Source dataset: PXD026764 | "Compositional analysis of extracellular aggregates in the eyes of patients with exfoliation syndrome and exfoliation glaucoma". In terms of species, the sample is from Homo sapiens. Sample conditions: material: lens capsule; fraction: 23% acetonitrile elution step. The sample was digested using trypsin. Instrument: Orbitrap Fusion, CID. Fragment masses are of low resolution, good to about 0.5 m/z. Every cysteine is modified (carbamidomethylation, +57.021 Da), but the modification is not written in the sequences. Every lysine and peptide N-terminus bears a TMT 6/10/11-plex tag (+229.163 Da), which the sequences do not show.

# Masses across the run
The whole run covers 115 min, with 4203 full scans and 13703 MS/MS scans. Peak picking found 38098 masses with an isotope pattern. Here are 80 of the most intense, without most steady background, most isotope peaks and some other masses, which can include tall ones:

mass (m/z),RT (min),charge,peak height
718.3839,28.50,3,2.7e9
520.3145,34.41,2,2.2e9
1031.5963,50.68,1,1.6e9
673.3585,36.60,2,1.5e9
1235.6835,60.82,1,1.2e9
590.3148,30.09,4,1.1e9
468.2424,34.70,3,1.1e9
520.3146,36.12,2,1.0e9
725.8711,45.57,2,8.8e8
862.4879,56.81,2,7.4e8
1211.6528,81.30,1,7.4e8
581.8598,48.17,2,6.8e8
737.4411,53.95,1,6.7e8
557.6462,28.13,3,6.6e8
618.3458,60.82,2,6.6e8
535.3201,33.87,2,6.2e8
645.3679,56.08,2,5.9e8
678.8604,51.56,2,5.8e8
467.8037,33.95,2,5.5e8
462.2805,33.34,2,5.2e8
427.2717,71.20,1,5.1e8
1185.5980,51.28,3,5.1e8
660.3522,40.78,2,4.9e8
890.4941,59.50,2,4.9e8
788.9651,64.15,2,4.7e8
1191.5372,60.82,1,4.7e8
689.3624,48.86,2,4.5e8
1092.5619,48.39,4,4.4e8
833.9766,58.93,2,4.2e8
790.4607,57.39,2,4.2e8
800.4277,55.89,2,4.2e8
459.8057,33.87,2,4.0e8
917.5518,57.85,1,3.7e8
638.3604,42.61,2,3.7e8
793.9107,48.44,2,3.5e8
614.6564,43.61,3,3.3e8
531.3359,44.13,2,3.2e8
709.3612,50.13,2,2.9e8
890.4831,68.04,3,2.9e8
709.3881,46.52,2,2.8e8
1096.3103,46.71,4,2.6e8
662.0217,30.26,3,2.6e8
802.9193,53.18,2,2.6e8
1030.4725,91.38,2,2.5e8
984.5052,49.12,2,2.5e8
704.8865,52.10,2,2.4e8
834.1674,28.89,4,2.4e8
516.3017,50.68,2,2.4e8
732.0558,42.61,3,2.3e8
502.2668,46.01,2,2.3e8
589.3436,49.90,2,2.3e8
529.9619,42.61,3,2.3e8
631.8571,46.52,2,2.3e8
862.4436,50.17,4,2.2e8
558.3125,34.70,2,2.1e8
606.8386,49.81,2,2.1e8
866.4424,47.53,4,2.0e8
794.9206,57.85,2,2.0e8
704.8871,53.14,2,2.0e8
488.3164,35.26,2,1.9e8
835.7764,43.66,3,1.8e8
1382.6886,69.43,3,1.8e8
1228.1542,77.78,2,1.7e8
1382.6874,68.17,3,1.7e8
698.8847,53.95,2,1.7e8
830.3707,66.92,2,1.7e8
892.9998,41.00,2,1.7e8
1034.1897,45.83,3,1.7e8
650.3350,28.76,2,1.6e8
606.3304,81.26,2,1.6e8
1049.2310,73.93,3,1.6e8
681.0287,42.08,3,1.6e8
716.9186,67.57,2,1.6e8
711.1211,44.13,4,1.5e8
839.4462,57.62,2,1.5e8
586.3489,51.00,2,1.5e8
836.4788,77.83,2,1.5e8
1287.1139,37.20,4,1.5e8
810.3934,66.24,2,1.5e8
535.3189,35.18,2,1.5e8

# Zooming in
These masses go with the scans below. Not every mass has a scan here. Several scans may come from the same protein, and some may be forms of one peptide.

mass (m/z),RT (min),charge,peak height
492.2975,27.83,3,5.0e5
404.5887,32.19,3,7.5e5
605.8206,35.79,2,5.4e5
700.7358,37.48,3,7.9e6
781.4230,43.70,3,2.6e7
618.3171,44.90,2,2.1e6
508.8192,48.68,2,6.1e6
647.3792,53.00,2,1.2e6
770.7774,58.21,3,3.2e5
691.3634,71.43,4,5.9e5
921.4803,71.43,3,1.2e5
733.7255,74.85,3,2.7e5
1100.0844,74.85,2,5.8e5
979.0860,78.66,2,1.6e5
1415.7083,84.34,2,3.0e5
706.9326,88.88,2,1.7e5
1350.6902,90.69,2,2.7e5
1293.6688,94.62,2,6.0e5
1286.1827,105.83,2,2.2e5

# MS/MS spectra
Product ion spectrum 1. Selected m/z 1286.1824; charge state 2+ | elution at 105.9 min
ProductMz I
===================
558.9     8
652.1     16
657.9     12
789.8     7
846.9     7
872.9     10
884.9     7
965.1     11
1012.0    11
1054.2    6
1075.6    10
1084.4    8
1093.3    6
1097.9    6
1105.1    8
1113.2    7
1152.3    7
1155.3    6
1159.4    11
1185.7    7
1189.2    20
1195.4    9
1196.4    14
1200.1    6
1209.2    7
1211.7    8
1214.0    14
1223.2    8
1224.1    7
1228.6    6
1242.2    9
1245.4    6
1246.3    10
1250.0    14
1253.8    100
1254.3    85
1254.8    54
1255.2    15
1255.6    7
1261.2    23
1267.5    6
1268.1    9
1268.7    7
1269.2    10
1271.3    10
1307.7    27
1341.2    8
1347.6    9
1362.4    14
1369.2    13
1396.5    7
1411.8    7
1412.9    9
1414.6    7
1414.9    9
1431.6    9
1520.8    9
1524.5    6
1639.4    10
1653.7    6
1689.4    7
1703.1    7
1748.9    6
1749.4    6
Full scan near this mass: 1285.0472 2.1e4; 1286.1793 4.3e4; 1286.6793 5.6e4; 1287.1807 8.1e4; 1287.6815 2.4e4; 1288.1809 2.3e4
Ions assigned: none
Best candidate: no confident match

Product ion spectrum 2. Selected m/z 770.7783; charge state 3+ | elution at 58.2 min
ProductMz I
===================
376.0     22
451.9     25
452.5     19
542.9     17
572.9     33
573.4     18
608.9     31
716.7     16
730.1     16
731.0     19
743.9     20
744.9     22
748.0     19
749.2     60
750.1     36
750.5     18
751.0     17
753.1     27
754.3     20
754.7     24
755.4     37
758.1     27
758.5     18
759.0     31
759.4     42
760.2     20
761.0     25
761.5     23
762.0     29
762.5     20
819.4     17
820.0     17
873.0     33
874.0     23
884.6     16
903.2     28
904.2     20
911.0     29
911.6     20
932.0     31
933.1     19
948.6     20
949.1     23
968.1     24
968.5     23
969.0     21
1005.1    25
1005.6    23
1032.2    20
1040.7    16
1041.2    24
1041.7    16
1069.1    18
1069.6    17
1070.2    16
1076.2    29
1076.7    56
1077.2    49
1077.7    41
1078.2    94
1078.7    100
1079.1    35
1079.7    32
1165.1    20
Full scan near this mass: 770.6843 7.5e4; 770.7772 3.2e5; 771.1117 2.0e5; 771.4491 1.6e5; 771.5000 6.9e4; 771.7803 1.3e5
Ions assigned: {"376.0": "y_1", "903.2": "y_4", "1032.2": "y_5", "820.0": "y_10²⁺", "884.6": "y_11²⁺", "948.6": "y_12²⁺", "1005.1": "y_13²⁺", "542.9": "b_3", "759.0": "b_5", "873.0": "b_6", "1165.1": "b_8", "911.0": "b_12²⁺", "968.1": "b_13²⁺", "874.0": "b_6 iso1", "904.2": "y_4 iso1"}
Best candidate: ALEESNYELEGKIK (prob. 0.90)

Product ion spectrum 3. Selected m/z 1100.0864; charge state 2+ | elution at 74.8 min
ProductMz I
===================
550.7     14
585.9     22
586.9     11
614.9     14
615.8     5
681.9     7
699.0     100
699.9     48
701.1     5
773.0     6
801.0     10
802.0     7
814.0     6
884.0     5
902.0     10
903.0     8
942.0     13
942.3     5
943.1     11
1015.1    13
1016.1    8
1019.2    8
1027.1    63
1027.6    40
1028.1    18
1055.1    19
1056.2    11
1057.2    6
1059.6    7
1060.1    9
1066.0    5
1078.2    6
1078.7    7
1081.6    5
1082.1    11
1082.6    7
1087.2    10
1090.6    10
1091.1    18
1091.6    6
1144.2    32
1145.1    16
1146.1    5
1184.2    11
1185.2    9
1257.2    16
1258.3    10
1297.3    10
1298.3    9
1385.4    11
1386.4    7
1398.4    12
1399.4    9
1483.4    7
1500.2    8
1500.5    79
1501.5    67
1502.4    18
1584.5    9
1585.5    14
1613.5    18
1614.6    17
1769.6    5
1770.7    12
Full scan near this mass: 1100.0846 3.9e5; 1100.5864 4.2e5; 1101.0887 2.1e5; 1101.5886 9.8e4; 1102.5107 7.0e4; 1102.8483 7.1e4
Ions assigned: {"585.9": "y_5", "699.0": "y_6", "814.0": "y_7", "942.0": "y_8", "1055.1": "y_9", "1184.2": "y_10", "1297.3": "y_11", "1398.4": "y_12", "1584.5": "y_13", "614.9": "b_4", "801.0": "b_5", "902.0": "b_6", "1015.1": "b_7", "1144.2": "b_8", "1257.2": "b_9", "1385.4": "b_10", "1500.5": "b_11", "1613.5": "b_12", "681.9": "y_6-NH3", "884.0": "b_6-H2O", "1483.4": "b_11-NH3", "773.0": "a_5", "1585.5": "a_12", "1090.6": "p-H2O²⁺", "615.8": "b_4 iso1", "699.9": "y_6 iso1", "1016.1": "b_7 iso1", "1056.2": "y_9 iso1", "1145.1": "b_8 iso1", "1185.2": "y_10 iso1", "1258.3": "b_9 iso1", "1298.3": "y_11 iso1", "1386.4": "b_10 iso1", "1399.4": "y_12 iso1", "1501.5": "b_11 iso1", "1614.6": "b_12 iso1"}
Best candidate: AEGQWTLEIQDLPSQVR (prob. 0.99)

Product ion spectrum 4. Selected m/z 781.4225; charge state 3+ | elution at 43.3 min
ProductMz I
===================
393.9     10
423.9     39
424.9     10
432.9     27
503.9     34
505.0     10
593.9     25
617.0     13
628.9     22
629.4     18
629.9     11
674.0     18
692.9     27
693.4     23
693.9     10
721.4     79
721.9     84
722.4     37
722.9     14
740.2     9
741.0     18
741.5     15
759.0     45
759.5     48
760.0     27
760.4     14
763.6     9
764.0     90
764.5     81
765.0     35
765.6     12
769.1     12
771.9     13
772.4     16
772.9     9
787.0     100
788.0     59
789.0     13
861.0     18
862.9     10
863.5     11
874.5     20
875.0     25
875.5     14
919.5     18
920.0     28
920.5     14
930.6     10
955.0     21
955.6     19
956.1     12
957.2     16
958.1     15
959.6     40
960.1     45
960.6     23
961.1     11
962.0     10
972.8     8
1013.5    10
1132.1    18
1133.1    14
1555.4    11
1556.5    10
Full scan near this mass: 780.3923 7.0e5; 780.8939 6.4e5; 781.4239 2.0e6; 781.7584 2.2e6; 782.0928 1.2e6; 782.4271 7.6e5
Ions assigned: {"432.9": "y_2", "503.9": "y_3", "617.0": "y_4", "674.0": "y_5", "787.0": "y_6", "957.2": "y_8", "741.0": "y_13²⁺", "875.0": "y_16²⁺", "960.1": "y_18²⁺", "423.9": "b_2", "593.9": "b_4", "861.0": "b_7", "628.9": "b_11²⁺", "693.4": "b_12²⁺", "721.9": "b_13²⁺", "1555.4": "b_14", "863.5": "b_16²⁺", "920.0": "b_17²⁺", "955.0": "b_18²⁺", "769.1": "y_6-H2O or b_14-H2O²⁺", "424.9": "b_2 iso1", "505.0": "y_3 iso1", "788.0": "y_6 iso1", "1556.5": "b_14 iso1"}
Best candidate: GHP(+15.99)GPP(+15.99)GPP(+15.99)GEQGLP(+15.99)GLAGK (prob. 0.65)

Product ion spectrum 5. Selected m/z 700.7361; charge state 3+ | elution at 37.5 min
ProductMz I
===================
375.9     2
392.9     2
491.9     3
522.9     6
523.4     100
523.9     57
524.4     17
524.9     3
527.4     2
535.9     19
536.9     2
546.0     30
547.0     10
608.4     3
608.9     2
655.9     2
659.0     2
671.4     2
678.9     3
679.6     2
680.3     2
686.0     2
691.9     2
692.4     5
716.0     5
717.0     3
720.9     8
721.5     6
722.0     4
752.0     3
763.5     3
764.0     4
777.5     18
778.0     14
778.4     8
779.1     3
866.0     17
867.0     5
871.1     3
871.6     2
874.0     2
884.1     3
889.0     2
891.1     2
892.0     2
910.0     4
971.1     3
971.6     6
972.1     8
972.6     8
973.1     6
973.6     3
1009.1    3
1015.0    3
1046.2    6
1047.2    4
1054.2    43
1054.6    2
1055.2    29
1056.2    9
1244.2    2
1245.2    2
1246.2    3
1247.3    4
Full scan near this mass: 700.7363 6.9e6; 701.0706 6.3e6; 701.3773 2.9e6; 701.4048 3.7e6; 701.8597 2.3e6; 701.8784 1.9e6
Ions assigned: {"375.9": "y_1", "546.0": "y_3", "659.0": "y_4", "716.0": "y_5", "884.1": "y_7", "1054.2": "y_9", "527.4": "y_9²⁺", "871.1": "y_14²⁺", "1046.2": "b_6", "523.4": "b_6²⁺", "777.5": "b_12²⁺", "547.0": "y_3 iso1", "717.0": "y_5 iso1", "1047.2": "b_6 iso1"}
Best candidate: EGTKGDP(+15.99)GPAGLP(+15.99)GK (prob. 0.30)

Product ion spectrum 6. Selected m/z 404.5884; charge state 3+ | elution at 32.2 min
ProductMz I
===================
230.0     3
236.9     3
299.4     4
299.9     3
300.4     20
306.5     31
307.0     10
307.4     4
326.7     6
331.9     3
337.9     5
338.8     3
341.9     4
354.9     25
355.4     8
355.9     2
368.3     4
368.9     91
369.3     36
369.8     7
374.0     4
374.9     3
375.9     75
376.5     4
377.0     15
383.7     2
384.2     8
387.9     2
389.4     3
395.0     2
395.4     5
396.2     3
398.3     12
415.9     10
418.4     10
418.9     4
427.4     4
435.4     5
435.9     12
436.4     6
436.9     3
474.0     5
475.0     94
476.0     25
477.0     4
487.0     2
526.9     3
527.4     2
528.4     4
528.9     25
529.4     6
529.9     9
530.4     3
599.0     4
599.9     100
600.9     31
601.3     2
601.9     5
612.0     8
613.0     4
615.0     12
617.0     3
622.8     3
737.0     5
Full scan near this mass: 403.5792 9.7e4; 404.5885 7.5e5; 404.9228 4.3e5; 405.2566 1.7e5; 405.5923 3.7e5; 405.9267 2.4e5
Ions assigned: {"375.9": "y_1", "475.0": "y_2", "612.0": "y_3", "306.5": "y_3²⁺", "415.9": "b_2", "528.9": "b_3", "599.9": "b_4", "300.4": "b_4²⁺", "368.9": "b_5²⁺", "418.4": "b_6²⁺", "387.9": "a_2", "476.0": "y_2 iso1", "600.9": "b_4 iso1", "613.0": "y_3 iso1"}
Best candidate: GEIAHVK (prob. 0.85)

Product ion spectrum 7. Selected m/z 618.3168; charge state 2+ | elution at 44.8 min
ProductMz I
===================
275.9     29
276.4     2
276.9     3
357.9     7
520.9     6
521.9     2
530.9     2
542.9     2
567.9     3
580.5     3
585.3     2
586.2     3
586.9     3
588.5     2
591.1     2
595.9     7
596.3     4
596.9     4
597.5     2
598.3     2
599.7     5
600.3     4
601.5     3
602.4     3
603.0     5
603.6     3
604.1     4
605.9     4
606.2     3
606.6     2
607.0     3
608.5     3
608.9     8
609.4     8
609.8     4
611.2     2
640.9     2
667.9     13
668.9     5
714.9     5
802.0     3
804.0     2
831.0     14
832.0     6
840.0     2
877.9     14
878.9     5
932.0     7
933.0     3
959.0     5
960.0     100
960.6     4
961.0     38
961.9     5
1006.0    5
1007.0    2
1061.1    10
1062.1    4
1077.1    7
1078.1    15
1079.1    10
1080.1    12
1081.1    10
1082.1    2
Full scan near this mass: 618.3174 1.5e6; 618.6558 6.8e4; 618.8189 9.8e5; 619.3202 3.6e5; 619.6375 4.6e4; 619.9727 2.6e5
Ions assigned: {"275.9": "y_2", "567.9": "y_4", "714.9": "y_5", "877.9": "y_6", "520.9": "b_2", "667.9": "b_3", "831.0": "b_4", "960.0": "b_5", "1061.1": "b_6", "608.9": "p-H2O²⁺", "521.9": "b_2 iso1", "668.9": "b_3 iso1", "832.0": "b_4 iso1", "878.9": "y_6 iso1", "1062.1": "b_6 iso1"}
Best candidate: QYFYETR (prob. 0.90)

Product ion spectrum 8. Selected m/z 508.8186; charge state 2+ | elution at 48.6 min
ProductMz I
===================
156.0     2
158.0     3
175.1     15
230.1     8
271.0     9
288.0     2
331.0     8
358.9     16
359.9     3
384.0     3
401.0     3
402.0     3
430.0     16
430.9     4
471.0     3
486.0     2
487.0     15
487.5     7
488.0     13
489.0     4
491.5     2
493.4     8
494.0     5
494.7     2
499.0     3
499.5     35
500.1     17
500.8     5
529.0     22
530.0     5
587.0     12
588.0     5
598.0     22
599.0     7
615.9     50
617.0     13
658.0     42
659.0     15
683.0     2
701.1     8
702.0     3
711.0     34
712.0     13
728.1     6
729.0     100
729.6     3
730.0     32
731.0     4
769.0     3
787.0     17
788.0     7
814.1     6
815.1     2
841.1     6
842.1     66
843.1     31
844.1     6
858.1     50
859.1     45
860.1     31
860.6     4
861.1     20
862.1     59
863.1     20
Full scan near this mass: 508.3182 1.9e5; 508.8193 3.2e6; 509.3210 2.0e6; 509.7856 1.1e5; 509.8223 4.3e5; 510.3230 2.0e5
Ions assigned: {"175.1": "y_1", "288.0": "y_2", "401.0": "y_3", "587.0": "y_5", "658.0": "y_6", "358.9": "b_1", "430.0": "b_2", "529.0": "b_3", "615.9": "b_4", "729.0": "b_5", "842.1": "b_6", "271.0": "y_2-NH3", "384.0": "y_3-NH3", "471.0": "y_4-NH3", "598.0": "b_4-H2O", "711.0": "b_5-H2O", "331.0": "a_1", "499.5": "p-H2O²⁺", "359.9": "b_1 iso1", "430.9": "b_2 iso1", "530.0": "b_3 iso1", "599.0": "b_4-H2O iso1", "617.0": "b_4 iso1", "659.0": "y_6 iso1", "712.0": "b_5-H2O iso1", "843.1": "b_6 iso1"}
Best candidate: EAVSLLR (prob. 0.75) / ELGSLIR (prob. 0.25)
Different peptides fit this precursor.

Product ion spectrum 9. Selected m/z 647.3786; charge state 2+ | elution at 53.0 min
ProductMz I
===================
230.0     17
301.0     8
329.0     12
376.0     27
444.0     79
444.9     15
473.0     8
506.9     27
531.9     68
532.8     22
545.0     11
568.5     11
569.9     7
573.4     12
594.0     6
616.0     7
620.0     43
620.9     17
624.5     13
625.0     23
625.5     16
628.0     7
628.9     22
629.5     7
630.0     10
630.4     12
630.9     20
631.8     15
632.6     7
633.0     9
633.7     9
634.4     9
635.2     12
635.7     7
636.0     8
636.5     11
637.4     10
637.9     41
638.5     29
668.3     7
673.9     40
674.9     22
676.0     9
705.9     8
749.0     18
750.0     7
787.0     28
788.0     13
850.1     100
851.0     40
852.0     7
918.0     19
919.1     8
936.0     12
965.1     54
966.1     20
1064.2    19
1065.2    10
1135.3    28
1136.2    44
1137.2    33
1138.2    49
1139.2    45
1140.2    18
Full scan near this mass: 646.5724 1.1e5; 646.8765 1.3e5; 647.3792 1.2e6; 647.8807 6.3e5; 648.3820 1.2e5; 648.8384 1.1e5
Ions assigned: {"376.0": "y_1", "506.9": "y_2", "620.0": "y_3", "749.0": "y_4", "850.1": "y_5", "965.1": "y_6", "329.0": "b_1", "444.0": "b_2", "545.0": "b_3", "673.9": "b_4", "787.0": "b_5", "918.0": "b_6", "301.0": "a_1", "637.9": "p-H2O²⁺", "444.9": "b_2 iso1", "620.9": "y_3 iso1", "674.9": "b_4 iso1", "750.0": "y_4 iso1", "788.0": "b_5 iso1", "851.0": "y_5 iso1", "919.1": "b_6 iso1", "966.1": "y_6 iso1"}
Best candidate: VN(+0.98)TELMK (prob. 0.98)

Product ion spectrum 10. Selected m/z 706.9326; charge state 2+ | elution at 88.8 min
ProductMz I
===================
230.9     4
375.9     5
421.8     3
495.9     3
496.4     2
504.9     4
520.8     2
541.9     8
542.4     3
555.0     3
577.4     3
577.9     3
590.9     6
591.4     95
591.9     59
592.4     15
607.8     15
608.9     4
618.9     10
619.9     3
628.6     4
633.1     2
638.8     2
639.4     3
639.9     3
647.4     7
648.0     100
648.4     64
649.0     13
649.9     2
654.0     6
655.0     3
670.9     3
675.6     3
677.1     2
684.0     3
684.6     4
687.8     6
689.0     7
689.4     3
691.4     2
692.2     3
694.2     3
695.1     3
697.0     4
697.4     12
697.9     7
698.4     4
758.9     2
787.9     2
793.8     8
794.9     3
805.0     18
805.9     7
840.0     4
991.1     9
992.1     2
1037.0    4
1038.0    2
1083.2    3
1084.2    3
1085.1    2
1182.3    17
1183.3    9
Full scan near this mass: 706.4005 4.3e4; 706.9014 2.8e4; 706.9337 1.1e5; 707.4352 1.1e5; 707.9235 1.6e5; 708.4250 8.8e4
Ions assigned: none
Best candidate: VIIVDAENVLV (prob. 0.40)

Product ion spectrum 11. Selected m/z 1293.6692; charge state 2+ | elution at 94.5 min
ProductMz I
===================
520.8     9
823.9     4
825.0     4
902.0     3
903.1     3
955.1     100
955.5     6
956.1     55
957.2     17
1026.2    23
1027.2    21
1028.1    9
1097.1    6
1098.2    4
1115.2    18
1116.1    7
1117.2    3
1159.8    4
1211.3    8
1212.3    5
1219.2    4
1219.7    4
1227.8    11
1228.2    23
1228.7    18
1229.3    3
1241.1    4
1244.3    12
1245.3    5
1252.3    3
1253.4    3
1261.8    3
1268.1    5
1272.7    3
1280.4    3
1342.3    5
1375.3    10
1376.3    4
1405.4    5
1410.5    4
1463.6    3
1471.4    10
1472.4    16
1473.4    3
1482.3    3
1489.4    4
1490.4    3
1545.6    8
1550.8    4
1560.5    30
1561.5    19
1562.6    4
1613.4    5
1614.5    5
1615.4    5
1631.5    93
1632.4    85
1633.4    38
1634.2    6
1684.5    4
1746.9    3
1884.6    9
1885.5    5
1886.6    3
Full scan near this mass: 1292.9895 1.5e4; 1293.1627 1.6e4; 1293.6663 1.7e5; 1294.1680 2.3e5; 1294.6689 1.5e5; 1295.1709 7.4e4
Ions assigned: {"955.1": "y_9", "1026.2": "y_10", "1211.3": "y_12", "1342.3": "y_13", "1471.4": "y_14", "1684.5": "y_16", "1115.2": "b_9", "1244.3": "b_10", "1375.3": "b_11", "1489.4": "b_12", "1560.5": "b_13", "1631.5": "b_14", "1884.6": "b_17", "1472.4": "b_12-NH3", "1116.1": "b_9 iso1", "1212.3": "y_12 iso1", "1245.3": "b_10 iso1", "1376.3": "b_11 iso1", "1473.4": "b_12-NH3 iso1", "1490.4": "b_12 iso1", "1561.5": "b_13 iso1", "1632.4": "b_14 iso1", "1885.5": "b_17 iso1"}
Best candidate: NVSTGDVNVEMNAAPGVDLTQLL (prob. 0.75)

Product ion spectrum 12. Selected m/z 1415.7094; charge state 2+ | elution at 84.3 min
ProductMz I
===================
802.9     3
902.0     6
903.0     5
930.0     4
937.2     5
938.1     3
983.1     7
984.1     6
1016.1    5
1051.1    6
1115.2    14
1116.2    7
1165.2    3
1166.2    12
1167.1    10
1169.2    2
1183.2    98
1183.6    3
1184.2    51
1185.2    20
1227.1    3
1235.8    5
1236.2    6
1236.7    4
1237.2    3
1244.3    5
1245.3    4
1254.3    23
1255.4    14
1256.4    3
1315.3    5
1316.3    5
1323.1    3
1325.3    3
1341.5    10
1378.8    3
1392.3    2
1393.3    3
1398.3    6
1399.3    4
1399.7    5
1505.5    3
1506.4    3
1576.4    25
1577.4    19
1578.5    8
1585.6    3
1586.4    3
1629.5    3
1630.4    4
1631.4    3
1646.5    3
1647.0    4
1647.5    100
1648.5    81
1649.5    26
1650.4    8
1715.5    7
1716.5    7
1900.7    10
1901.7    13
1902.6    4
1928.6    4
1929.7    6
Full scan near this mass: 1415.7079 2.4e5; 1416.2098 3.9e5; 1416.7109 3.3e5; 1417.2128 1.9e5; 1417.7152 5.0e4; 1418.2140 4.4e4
Ions assigned: {"930.0": "y_8", "1183.2": "y_11", "1254.3": "y_12", "1325.3": "y_13", "1715.5": "y_16", "1928.6": "y_18", "802.9": "b_6", "902.0": "b_7", "1016.1": "b_8", "1115.2": "b_9", "1244.3": "b_10", "1505.5": "b_12", "1576.4": "b_13", "1647.5": "b_14", "1900.7": "b_17", "1166.2": "y_11-NH3", "1227.1": "b_10-NH3", "1629.5": "b_14-H2O", "1630.4": "b_14-NH3", "903.0": "b_7 iso1", "1116.2": "b_9 iso1", "1167.1": "y_11-NH3 iso1", "1245.3": "b_10 iso1", "1255.4": "y_12 iso1", "1506.4": "b_12 iso1", "1577.4": "b_13 iso1", "1631.4": "b_14-NH3 iso1", "1648.5": "b_14 iso1", "1901.7": "b_17 iso1"}
Best candidate: NVSTGDVNVEM(+15.99)NAAPGVDLTQLLNN (prob. 0.80)

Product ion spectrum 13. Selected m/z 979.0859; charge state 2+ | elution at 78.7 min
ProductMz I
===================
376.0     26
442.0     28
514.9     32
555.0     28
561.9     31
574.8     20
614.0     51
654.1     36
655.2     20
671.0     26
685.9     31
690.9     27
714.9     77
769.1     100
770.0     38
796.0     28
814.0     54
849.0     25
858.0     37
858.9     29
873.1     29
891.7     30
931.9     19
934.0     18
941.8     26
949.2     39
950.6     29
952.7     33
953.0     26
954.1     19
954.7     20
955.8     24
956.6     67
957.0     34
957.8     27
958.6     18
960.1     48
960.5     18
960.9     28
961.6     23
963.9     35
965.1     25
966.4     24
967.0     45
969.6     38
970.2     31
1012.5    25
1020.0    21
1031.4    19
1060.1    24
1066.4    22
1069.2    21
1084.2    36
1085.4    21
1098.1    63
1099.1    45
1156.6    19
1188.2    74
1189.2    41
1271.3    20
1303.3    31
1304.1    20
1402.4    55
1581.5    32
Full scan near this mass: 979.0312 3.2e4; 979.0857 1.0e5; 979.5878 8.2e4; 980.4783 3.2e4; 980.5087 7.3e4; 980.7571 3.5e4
Ions assigned: {"376.0": "y_1", "561.9": "y_3", "873.1": "y_6", "1188.2": "y_9", "1303.3": "y_10", "1402.4": "y_11", "442.0": "b_2", "555.0": "b_3", "654.1": "b_4", "769.1": "b_5", "1084.2": "b_8", "1581.5": "b_13", "969.6": "p-H2O²⁺", "655.2": "b_4 iso1", "770.0": "b_5 iso1", "1189.2": "y_9 iso1"}
Best candidate: VIIVDAEN(+0.98)VLVADK (prob. 0.95)

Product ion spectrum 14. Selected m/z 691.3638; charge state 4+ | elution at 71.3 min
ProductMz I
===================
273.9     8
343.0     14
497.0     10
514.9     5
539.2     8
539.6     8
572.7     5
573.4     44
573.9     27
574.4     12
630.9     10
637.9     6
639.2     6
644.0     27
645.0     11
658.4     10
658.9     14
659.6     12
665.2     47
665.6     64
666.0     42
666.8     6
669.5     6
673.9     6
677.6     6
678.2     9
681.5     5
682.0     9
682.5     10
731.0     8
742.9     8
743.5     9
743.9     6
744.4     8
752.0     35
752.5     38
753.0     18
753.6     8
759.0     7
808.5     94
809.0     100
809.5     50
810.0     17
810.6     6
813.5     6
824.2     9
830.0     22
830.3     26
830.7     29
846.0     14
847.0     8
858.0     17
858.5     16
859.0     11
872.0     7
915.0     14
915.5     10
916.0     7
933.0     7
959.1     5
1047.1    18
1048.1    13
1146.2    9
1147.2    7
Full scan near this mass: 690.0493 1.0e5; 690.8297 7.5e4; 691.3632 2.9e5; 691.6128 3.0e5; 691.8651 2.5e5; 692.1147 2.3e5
Ions assigned: {"273.9": "y_2", "630.9": "y_5", "759.0": "y_6", "872.0": "y_7", "637.9": "y_10²⁺", "752.5": "y_12²⁺", "539.6": "y_13³⁺", "858.0": "y_14²⁺", "915.5": "y_15²⁺", "343.0": "b_1", "497.0": "b_3", "644.0": "b_4", "731.0": "b_5", "846.0": "b_6", "933.0": "b_7", "1047.1": "b_8", "830.3": "b_20³⁺", "514.9": "y_4-NH3", "573.4": "y_9²⁺ or b_9²⁺", "808.5": "y_13²⁺ or b_13²⁺", "1146.2": "y_9 or b_9", "645.0": "b_4 iso1", "847.0": "b_6 iso1", "1048.1": "b_8 iso1"}
Best candidate: LPGFSDSNVIEVEHHLQVEEVR (prob. 0.99)

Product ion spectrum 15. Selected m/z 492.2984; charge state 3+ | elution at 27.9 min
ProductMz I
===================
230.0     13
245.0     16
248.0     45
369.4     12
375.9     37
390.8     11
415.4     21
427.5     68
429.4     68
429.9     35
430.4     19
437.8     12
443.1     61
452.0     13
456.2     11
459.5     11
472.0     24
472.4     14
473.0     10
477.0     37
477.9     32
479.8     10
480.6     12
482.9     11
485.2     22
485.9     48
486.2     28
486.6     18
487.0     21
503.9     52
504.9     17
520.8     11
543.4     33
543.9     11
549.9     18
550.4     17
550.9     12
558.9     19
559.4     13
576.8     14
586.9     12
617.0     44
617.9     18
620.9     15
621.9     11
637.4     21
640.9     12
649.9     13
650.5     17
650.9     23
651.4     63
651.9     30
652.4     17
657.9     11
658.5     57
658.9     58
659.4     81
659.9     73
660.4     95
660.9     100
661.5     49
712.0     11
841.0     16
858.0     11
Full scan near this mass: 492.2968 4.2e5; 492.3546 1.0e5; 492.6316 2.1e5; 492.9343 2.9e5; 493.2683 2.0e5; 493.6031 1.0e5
Ions assigned: {"375.9": "y_1", "503.9": "y_2", "617.0": "y_3", "543.9": "b_3", "858.0": "b_6", "429.4": "b_6²⁺", "504.9": "y_2 iso1", "617.9": "y_3 iso1"}
Best candidate: RTGNAEIQK (prob. 0.85)

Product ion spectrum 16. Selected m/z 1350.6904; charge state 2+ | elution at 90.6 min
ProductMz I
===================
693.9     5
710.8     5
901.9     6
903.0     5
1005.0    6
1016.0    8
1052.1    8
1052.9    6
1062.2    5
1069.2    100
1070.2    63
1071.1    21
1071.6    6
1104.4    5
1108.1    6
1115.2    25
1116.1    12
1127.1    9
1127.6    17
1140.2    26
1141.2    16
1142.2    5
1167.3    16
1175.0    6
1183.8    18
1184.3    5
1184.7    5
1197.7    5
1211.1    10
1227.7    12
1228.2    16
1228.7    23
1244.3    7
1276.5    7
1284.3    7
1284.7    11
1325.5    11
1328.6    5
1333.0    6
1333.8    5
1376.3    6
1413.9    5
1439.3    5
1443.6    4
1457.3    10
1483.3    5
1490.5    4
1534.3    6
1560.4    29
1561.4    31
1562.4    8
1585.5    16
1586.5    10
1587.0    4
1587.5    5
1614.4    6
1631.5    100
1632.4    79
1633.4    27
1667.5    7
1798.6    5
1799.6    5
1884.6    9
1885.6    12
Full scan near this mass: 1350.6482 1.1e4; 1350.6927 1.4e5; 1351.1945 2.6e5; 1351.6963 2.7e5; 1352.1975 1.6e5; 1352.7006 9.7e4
Ions assigned: {"1069.2": "y_10", "1140.2": "y_11", "1325.5": "y_13", "1585.5": "y_15", "1798.6": "y_17", "1016.0": "b_8", "1115.2": "b_9", "1244.3": "b_10", "1560.4": "b_13", "1631.5": "b_14", "1884.6": "b_17", "1052.1": "y_10-NH3", "1439.3": "y_14-NH3", "1667.5": "y_16-NH3", "1614.4": "b_14-NH3", "1052.9": "y_10-NH3 iso1", "1070.2": "y_10 iso1", "1116.1": "b_9 iso1", "1141.2": "y_11 iso1", "1561.4": "b_13 iso1", "1586.5": "y_15 iso1", "1632.4": "b_14 iso1", "1799.6": "y_17 iso1", "1885.6": "b_17 iso1"}
Best candidate: NVSTGDVNVEMNAAPGVDLTQLLN (prob. 0.75)

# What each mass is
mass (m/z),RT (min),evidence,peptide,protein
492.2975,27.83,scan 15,RTGNAEIQK,PKP1
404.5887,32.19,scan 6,GEIAHVK,"KRT2 (or a close relative), a contaminant"
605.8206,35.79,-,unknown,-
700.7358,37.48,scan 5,EGTKGDP(+15.99)GPAGLP(+15.99)GK (only a guess),"COL5A1, if the peptide is right"
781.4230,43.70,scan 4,GHP(+15.99)GPP(+15.99)GPP(+15.99)GEQGLP(+15.99)GLAGK (uncertain),"COL5A1, if the peptide is right"
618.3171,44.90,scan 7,QYFYETR,NTF3
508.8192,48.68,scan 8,EAVSLLR (uncertain),"PKP1, if the peptide is right"
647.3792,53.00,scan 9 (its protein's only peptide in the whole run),VN(+0.98)TELMK,TPP1 (rests on one peptide)
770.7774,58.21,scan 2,ALEESNYELEGKIK,"KRT10 (or a close relative), a contaminant"
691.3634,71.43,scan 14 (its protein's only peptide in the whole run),LPGFSDSNVIEVEHHLQVEEVR,LOXL3 (rests on one peptide)
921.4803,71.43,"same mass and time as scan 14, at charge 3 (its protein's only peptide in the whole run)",LPGFSDSNVIEVEHHLQVEEVR,LOXL3 (rests on one peptide)
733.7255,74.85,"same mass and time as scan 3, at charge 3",AEGQWTLEIQDLPSQVR,PCSK6
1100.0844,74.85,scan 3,AEGQWTLEIQDLPSQVR,PCSK6
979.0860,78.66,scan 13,VIIVDAEN(+0.98)VLVADK,DIPK2A
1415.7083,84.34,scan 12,NVSTGDVNVEM(+15.99)NAAPGVDLTQLLNN (uncertain),"KRT10 (or a close relative), a contaminant, if the peptide is right"
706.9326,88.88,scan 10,VIIVDAENVLV (only a guess),"DIPK2A, if the peptide is right"
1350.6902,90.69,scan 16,NVSTGDVNVEMNAAPGVDLTQLLN (uncertain),"KRT10 (or a close relative), a contaminant, if the peptide is right"
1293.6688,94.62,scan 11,NVSTGDVNVEMNAAPGVDLTQLL (uncertain),"KRT10 (or a close relative), a contaminant, if the peptide is right"
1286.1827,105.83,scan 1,unknown,-